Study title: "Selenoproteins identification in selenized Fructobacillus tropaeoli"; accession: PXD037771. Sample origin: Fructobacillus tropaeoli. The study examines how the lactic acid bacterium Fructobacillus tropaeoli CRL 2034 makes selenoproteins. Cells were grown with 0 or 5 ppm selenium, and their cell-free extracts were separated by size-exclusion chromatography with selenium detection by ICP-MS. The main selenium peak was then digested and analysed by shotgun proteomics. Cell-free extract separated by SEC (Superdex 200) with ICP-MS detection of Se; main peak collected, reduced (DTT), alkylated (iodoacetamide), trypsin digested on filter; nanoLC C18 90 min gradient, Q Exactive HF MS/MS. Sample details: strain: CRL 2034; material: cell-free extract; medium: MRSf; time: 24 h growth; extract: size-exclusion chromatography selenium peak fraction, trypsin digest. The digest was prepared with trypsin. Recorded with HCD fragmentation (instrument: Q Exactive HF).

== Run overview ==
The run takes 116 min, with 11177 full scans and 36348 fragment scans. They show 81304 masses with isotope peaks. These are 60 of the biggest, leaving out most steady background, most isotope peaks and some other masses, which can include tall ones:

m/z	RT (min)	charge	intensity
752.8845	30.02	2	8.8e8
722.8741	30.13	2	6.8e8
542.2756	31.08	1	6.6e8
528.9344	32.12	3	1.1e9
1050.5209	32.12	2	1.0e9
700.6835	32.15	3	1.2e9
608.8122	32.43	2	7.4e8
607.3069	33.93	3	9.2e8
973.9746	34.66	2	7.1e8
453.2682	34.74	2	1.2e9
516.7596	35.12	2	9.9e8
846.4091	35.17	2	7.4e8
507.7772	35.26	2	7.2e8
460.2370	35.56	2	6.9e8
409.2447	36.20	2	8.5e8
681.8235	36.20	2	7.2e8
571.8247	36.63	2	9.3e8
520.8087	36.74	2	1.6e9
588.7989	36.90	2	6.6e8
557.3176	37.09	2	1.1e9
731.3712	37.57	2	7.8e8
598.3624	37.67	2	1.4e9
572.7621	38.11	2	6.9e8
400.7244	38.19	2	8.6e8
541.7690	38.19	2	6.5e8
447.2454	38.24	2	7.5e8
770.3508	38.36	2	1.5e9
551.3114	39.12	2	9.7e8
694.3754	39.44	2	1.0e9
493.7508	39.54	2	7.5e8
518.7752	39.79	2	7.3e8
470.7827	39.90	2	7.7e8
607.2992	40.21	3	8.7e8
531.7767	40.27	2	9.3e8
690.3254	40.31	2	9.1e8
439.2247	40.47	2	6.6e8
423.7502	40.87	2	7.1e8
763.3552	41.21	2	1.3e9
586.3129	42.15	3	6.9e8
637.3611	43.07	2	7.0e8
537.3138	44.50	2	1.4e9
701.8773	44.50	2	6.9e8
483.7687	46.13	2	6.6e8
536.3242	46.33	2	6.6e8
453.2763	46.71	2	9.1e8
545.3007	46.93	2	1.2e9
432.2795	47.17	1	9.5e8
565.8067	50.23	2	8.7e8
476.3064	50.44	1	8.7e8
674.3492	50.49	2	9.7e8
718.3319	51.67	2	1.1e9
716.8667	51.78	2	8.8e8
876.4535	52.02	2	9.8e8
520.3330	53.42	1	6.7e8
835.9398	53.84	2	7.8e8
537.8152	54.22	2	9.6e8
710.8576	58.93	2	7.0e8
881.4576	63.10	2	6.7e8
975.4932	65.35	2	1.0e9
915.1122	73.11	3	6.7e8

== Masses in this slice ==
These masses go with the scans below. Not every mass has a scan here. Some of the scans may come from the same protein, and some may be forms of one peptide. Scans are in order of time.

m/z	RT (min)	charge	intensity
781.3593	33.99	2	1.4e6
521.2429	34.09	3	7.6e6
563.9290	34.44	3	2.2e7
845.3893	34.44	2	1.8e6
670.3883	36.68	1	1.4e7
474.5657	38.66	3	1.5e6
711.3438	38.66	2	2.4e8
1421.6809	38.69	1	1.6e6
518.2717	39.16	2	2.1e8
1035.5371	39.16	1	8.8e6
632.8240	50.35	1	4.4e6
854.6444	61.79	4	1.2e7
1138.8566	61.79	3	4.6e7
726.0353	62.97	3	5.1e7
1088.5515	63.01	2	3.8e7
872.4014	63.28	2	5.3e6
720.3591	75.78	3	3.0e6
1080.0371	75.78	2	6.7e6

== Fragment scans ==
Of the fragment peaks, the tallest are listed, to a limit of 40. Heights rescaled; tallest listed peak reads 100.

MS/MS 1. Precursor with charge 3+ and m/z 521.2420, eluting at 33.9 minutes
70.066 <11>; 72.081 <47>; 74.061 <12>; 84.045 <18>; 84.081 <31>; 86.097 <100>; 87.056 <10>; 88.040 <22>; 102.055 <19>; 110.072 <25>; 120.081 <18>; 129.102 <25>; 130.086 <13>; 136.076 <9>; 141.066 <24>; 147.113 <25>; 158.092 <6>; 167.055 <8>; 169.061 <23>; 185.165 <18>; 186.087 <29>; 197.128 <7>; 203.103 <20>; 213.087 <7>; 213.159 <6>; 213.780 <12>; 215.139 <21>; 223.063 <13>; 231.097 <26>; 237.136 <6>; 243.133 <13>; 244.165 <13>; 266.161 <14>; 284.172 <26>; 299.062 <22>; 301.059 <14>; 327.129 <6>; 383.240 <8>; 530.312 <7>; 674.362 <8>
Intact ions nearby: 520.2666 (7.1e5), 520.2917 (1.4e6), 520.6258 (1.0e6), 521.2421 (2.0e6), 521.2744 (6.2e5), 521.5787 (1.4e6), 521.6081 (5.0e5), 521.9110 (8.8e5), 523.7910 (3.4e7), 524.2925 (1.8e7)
Peak identities: immonium V 72.081, y1(2+) 74.061, immonium E-H2O 84.045, immonium K-NH3 84.081, immonium L/I 86.097, immonium N 87.056, immonium D 88.040, immonium E 102.055, immonium H 110.072, immonium F 120.081, y1-H2O 129.102, y1-NH3 130.086, y1 147.113, a2 158.092, b2-NH3 169.061, b2 186.087, internal-TE-CO 203.103, internal-TE-H2O 213.087, internal-EL-CO 215.139, internal-TE 231.097, internal-VH 237.136, internal-EL 243.133, y2-H2O 266.161, y2 284.172, y3 383.240, y4 530.312, y6 674.362
Call: ANTELEDDGSFVHK - 0.90

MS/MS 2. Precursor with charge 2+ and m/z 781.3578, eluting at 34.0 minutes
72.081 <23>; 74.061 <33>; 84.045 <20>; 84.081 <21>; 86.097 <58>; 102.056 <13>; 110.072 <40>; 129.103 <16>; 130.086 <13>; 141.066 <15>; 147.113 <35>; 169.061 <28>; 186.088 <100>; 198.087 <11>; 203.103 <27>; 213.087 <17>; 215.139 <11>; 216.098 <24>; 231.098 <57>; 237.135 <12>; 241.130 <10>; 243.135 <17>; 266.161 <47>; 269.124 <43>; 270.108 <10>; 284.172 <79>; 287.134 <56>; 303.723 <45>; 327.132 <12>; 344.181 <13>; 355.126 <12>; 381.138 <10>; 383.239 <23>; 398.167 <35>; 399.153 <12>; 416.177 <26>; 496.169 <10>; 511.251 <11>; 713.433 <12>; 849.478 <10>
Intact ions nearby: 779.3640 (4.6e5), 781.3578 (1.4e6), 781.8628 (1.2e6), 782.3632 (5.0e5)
Same neutral mass as scan 1, in a different charge state and at about the same time. Shared peaks include that scan's b2, y1, y2 and y3.
Peak identities: immonium V 72.081, immonium T 74.061, immonium E-H2O 84.045, immonium K-NH3 84.081, immonium L/I 86.097, immonium E 102.056, immonium H 110.072, y1-H2O 129.103, y1-NH3 130.086, y1 147.113, b2-NH3 169.061, b2 186.088, internal-NT-H2O 198.087, internal-TE-CO 203.103, internal-TE-H2O 213.087, internal-EL-CO 215.139, internal-NT 216.098, internal-TE 231.098, internal-VH 237.135, internal-EL 243.135, y2-H2O 266.161, b3-H2O 269.124, b3-NH3 270.108, y2 284.172, b3 287.134, internal-TEL 344.181, y3 383.239, b4-H2O 398.167, b4-NH3 399.153, b4 416.177, b5-H2O 511.251
Call: ANTELEDDGSFVHK - 0.90

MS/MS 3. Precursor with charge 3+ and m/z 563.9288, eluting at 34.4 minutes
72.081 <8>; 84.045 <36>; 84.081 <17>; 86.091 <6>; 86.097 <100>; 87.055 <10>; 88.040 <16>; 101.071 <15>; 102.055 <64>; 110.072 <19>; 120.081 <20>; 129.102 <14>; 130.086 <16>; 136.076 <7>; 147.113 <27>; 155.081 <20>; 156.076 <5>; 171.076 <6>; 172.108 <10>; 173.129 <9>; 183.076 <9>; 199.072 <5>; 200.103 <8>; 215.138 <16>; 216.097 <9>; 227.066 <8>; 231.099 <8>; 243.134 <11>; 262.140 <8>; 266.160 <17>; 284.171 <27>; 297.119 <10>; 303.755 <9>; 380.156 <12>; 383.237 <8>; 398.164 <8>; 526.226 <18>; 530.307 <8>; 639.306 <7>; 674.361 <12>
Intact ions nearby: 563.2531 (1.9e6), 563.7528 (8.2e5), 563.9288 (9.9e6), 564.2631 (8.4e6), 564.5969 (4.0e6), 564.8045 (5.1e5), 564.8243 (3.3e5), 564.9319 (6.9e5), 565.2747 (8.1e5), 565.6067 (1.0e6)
Relative to scan 1, this peptide measures about 128.06 Da heavier. The peaks in common include scan 1's y1, y2, y3, y4 and y6.
Peak identities: immonium V 72.081, immonium E-H2O 84.045, immonium K-NH3 84.081, immonium L/I 86.097, immonium N 87.055, immonium D 88.040, a1 101.071, immonium E 102.055, immonium H 110.072, immonium F 120.081, y1-H2O 129.102, y1-NH3 130.086, y1 147.113, a2 172.108, b2-NH3 183.076, b2 200.103, internal-EL-CO 215.138, internal-NT 216.097, internal-TE 231.099, internal-EL 243.134, y2-H2O 266.160, y2 284.171, b3-NH3 297.119, y3 383.237, b4-NH3 398.164, b5-H2O 526.226, y4 530.307, b6-H2O 639.306, y6 674.361
Call: QANTELEDDGSFVHK - 0.90

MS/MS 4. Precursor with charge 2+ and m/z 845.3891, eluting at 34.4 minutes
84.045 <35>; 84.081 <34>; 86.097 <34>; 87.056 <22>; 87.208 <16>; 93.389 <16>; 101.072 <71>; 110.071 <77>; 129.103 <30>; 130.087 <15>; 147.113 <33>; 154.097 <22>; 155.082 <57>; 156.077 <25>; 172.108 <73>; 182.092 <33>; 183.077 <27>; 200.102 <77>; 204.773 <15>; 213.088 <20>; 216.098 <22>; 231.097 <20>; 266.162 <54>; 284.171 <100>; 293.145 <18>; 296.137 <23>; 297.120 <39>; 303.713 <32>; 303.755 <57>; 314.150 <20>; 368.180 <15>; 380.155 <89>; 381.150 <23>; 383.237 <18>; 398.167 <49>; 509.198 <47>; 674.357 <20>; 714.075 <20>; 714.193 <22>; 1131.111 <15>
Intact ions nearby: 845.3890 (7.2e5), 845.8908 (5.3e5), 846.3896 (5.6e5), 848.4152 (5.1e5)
Same neutral mass as scan 3, at another charge and at about the same time. The peaks in common include scan 3's b2, y1, y2, y3 and y6.
Peak identities: immonium E-H2O 84.045, immonium K-NH3 84.081, immonium L/I 86.097, immonium N 87.056, a1 101.072, immonium H 110.071, y1-H2O 129.103, y1-NH3 130.087, y1 147.113, a2 172.108, b2-H2O 182.092, b2-NH3 183.077, b2 200.102, internal-TE-H2O 213.088, internal-NT 216.098, internal-TE 231.097, y2-H2O 266.162, y2 284.171, b3-H2O 296.137, b3-NH3 297.120, b3 314.150, y3 383.237, b4-NH3 398.167, y6 674.357
Call: QANTELEDDGSFVHK - 0.90

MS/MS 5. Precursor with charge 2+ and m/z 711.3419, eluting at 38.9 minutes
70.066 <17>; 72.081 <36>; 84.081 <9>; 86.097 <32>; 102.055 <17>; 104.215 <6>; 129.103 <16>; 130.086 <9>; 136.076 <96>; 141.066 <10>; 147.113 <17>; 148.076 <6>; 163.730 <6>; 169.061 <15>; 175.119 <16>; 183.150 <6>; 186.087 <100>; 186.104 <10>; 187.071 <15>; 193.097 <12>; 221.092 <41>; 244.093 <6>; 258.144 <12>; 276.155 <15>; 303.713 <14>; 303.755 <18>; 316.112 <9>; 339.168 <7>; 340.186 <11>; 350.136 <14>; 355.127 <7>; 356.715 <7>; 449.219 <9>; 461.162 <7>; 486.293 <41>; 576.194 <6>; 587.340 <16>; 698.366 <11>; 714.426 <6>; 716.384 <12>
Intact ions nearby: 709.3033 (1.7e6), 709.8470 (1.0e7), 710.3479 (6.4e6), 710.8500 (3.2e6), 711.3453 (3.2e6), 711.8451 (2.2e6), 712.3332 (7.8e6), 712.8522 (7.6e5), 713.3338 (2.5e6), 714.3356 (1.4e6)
Peak identities: immonium P 70.066, immonium K-NH3 84.081, immonium L/I 86.097, immonium E 102.055, y1-H2O 129.103, y1-NH3 130.086, immonium Y 136.076, y1 147.113, internal-GE-H2O 169.061, internal-GE 187.071, a2 193.097, b2 221.092, internal-EN 244.093, y2-H2O 258.144, y2 276.155, internal-GEE 316.112, internal-PIE 340.186, b3 350.136, y4 486.293, b5-NH3 576.194, y5 587.340, y6-H2O 698.366, y6 716.384
Call: YGEENIETPIEK - 0.99

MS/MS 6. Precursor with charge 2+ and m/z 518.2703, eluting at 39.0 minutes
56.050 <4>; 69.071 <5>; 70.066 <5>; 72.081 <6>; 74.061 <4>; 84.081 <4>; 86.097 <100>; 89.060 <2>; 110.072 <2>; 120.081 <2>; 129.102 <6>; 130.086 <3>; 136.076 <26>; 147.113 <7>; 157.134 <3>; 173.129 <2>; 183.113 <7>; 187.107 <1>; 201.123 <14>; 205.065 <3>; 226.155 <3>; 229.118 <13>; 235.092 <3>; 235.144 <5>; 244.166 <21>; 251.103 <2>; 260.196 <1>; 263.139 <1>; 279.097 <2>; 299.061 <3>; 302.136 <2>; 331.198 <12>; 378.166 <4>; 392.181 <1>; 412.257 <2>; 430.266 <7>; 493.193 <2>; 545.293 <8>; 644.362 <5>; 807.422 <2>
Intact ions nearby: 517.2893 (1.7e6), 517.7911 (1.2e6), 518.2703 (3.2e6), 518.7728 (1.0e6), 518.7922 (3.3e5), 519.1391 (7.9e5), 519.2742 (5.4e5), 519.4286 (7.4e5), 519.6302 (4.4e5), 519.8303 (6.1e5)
Peak identities: immonium P 70.066, immonium V 72.081, immonium K-NH3 84.081, immonium L/I 86.097, y1-H2O 129.102, y1-NH3 130.086, immonium Y 136.076, y1 147.113, internal-VS 187.107, a2 201.123, y2-H2O 226.155, b2 229.118, internal-YV-CO 235.144, y2 244.166, internal-DY-CO 251.103, internal-YV 263.139, internal-DY 279.097, internal-DVS 302.136, y3 331.198, internal-DYV 378.166, b3 392.181, y4-H2O 412.257, y4 430.266, internal-DYVD 493.193, y5 545.293, y6 644.362, y7 807.422
Call: IDYVDVSPK - 0.99

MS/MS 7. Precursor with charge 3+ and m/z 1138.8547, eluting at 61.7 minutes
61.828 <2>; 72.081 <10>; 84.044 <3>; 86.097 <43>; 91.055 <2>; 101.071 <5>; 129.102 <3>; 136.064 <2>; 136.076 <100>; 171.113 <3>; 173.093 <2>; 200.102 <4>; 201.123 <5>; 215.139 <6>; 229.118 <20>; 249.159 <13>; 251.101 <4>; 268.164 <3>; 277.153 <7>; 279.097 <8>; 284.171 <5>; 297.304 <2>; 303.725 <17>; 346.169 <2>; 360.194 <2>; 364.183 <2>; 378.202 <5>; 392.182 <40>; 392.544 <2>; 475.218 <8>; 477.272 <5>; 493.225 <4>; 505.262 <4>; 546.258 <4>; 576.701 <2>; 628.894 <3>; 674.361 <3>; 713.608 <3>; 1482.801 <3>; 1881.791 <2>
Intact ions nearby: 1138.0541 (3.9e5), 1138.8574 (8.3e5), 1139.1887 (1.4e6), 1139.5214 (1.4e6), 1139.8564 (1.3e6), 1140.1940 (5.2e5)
Peak identities: immonium V 72.081, immonium E-H2O 84.044, immonium L/I 86.097, immonium Q 101.071, y1-H2O 129.102, immonium Y 136.076, internal-VA 171.113, internal-TA 173.093, internal-AQ 200.102, a2 201.123, internal-LT 215.139, b2 229.118, internal-YL-CO 249.159, internal-DY-CO 251.101, internal-YL 277.153, internal-DY 279.097, y2 284.171, internal-YLT-H2O 360.194, a3 364.183, internal-YLT 378.202, b3 392.182, a4 477.272, internal-DYLT 493.225, b4 505.262, y6 674.361
Call: IDYLTADEEDNYIVAQANTELEDDGSFVHK - 0.60

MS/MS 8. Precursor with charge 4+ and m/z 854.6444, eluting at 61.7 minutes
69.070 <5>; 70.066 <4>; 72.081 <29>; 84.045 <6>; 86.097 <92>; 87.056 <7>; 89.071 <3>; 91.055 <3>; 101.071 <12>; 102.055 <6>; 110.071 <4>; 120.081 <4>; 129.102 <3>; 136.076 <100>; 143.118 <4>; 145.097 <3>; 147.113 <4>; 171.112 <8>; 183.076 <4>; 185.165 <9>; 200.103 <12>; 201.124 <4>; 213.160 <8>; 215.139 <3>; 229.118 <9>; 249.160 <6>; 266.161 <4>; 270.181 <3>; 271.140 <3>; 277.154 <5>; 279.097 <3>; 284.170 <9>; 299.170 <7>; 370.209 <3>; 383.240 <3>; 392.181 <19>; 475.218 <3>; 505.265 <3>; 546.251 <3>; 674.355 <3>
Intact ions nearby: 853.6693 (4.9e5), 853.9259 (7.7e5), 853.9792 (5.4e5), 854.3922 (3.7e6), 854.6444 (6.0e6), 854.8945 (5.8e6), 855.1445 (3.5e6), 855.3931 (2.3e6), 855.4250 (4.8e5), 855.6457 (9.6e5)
Peak identities: immonium V 72.081, immonium E-H2O 84.045, immonium L/I 86.097, immonium N 87.056, immonium Q 101.071, immonium E 102.055, immonium H 110.071, immonium F 120.081, y1-H2O 129.102, immonium Y 136.076, internal-VA-CO 143.118, y1 147.113, internal-VA 171.112, internal-IV-CO 185.165, internal-AQ 200.103, a2 201.124, internal-IV 213.160, internal-LT 215.139, b2 229.118, internal-YL-CO 249.160, y2-H2O 266.161, internal-AQA 271.140, internal-YL 277.154, internal-DY 279.097, y2 284.170, internal-VAQ 299.170, internal-VAQA 370.209, y3 383.240, b3 392.181, b4 505.265, y6 674.355
Call: IDYLTADEEDNYIVAQANTELEDDGSFVHK with an M+1 precursor - 0.60

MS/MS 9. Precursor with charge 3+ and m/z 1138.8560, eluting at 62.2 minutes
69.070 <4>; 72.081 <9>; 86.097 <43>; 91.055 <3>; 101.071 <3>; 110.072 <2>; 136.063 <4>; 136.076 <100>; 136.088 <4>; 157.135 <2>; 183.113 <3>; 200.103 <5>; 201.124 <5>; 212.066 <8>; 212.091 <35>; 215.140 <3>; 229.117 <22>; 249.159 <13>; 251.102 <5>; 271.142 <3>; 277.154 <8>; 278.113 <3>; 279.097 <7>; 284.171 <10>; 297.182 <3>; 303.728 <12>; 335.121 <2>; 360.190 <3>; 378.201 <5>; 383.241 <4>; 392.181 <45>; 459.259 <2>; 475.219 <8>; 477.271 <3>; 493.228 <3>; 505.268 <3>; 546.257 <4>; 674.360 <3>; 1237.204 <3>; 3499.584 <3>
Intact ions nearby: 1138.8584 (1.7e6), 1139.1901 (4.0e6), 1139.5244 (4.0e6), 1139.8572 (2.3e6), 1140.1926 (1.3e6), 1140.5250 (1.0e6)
Relative to scan 3, this peptide measures about 1724.78 Da heavier. The peaks in common include that scan's y2, y3 and y6.
Peak identities: immonium V 72.081, immonium L/I 86.097, immonium Q 101.071, immonium H 110.072, immonium Y 136.076, internal-AQ 200.103, a2 201.124, internal-LT 215.140, b2 229.117, internal-YL-CO 249.159, internal-DY-CO 251.102, internal-AQA 271.142, internal-YL 277.154, internal-NY 278.113, internal-DY 279.097, y2 284.171, internal-YLT-H2O 360.190, internal-YLT 378.201, y3 383.241, b3 392.181, a4 477.271, internal-DYLT 493.228, b4 505.268, y6 674.360
Call: IDYLTADEEDNYIVAQANTELEDDGSFVHK - 0.60

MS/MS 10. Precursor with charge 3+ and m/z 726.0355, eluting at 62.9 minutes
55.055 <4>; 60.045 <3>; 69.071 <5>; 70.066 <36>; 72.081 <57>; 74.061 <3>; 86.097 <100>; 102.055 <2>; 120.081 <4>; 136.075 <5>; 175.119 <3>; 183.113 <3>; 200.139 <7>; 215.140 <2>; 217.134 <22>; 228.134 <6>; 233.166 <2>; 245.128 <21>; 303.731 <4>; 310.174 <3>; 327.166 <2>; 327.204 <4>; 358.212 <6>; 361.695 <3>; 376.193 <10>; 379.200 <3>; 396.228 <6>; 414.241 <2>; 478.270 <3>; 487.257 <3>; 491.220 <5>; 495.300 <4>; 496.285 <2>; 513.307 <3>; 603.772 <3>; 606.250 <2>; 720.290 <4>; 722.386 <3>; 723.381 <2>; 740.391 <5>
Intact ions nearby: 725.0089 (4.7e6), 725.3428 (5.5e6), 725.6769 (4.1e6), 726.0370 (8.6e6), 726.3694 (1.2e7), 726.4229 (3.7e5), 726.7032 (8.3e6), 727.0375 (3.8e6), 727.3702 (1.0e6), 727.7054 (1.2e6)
Peak identities: immonium S 60.045, immonium P 70.066, immonium V 72.081, immonium T 74.061, immonium L/I 86.097, immonium E 102.055, immonium F 120.081, y1 175.119, a2 200.139, internal-PF-CO 217.134, b2 228.134, internal-PF 245.128, b3-NH3 310.174, b3 327.204, internal-IPF 358.212, y3 376.193, b4-H2O 396.228, b4 414.241, internal-PFLE 487.257, y4 491.220, b5-H2O 495.300, b5-NH3 496.285, b5 513.307, y10(2+) 603.772, y5 606.250, y6 720.290, b8-H2O 740.391
Call: QVVSVGTSVIPFLENDDSNR - 0.99

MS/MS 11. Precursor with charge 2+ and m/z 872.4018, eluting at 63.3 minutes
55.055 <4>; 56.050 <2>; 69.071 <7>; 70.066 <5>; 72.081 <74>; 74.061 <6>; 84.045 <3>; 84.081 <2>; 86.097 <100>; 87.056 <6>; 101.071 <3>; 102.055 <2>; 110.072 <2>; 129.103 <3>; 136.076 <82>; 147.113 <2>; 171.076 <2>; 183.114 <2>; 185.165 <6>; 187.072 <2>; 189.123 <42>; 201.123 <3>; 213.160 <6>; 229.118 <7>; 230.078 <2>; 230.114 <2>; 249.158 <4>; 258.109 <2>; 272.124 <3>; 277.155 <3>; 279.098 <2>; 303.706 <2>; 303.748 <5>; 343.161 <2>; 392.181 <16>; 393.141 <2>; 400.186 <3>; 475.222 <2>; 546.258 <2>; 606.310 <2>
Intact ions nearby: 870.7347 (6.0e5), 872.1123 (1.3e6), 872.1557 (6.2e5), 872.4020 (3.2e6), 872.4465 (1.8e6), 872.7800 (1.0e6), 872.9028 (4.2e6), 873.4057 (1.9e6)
Peak identities: immonium V 72.081, immonium T 74.061, immonium E-H2O 84.045, immonium L/I 86.097, immonium N 87.056, immonium E 102.055, immonium Y 136.076, internal-IV-CO 185.165, internal-AD 187.072, y2 189.123, a2 201.123, internal-IV 213.160, b2 229.118, internal-DN 230.078, internal-YL-CO 249.158, internal-YL 277.155, internal-DY 279.098, b3 392.181, internal-DNY 393.141, b5 606.310
Call: IDYLTADEEDNYIVA - 0.35

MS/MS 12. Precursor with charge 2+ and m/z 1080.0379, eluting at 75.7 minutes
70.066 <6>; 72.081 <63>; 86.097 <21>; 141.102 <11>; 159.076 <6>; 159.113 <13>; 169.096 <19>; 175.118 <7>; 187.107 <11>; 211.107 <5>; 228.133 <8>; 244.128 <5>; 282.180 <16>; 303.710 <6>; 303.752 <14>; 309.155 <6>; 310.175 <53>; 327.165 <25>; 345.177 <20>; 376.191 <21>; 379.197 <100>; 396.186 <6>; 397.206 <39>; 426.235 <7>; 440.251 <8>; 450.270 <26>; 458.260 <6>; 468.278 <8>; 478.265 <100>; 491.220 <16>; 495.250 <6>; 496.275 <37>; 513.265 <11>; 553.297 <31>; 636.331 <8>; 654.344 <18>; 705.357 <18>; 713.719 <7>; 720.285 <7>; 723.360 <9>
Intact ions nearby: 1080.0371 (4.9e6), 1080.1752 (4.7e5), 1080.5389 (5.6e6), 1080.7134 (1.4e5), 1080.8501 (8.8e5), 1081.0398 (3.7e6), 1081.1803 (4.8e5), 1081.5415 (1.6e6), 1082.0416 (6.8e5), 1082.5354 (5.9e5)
Compared with scan 10, the neutral mass is about 17.02 Da lighter. The peaks in common include that scan's y1, y3, y4 and y6. Shifted by that mass: scan 10's b2 to 211.107, b3 to 310.175, b4 to 397.206, b5 to 496.275.
Peak identities: immonium P 70.066, immonium V 72.081, immonium L/I 86.097, internal-GT 159.076, internal-VS-CO 159.113, internal-VS-H2O 169.096, y1 175.118, internal-VS 187.107, b2 211.107, internal-SVG 244.128, a3 282.180, b3 310.175, internal-SVGT 345.177, y3 376.191, b4-H2O 379.197, b4 397.206, a5 468.278, b5-H2O 478.265, y4 491.220, b5 496.275, b6 553.297, b7-H2O 636.331, b7 654.344, y6 720.285, b8-H2O 723.360
Call: (-17.03)-QVVSVGTSVIPFLENDDSNR - 0.99

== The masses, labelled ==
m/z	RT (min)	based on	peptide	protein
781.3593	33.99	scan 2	ANTELEDDGSFVHK	rpoB
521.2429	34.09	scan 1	ANTELEDDGSFVHK	rpoB
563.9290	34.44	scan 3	QANTELEDDGSFVHK	rpoB
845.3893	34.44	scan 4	QANTELEDDGSFVHK	rpoB
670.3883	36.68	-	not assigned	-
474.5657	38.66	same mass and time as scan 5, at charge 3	YGEENIETPIEK	rpoB
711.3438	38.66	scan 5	YGEENIETPIEK	rpoB
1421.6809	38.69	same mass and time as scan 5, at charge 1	YGEENIETPIEK	rpoB
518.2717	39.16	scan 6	IDYVDVSPK	rpoB
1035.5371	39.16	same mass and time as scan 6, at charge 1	IDYVDVSPK	rpoB
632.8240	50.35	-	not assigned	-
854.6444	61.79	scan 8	IDYLTADEEDNYIVAQANTELEDDGSFVHK with an M+1 precursor (uncertain)	rpoB, if the peptide is right
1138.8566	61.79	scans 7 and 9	IDYLTADEEDNYIVAQANTELEDDGSFVHK (uncertain)	rpoB, if the peptide is right
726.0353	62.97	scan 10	QVVSVGTSVIPFLENDDSNR	rpoB
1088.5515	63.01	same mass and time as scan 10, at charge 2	QVVSVGTSVIPFLENDDSNR	rpoB
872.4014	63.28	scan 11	IDYLTADEEDNYIVA (only a guess)	rpoB, if the peptide is right
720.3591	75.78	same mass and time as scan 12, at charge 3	(-17.03)-QVVSVGTSVIPFLENDDSNR	rpoB
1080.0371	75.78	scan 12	(-17.03)-QVVSVGTSVIPFLENDDSNR	rpoB

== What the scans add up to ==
- Scans 1, 2, 3, 4, 5, 6, 10 and 12: 5 peptides of DNA-directed RNA polymerase subunit beta (rpoB, A0A3F3HHE0). These scans cover residues 582-596 and 602-642 of its 1205 residues. Scans 7, 8, 9 and 11 may belong here too.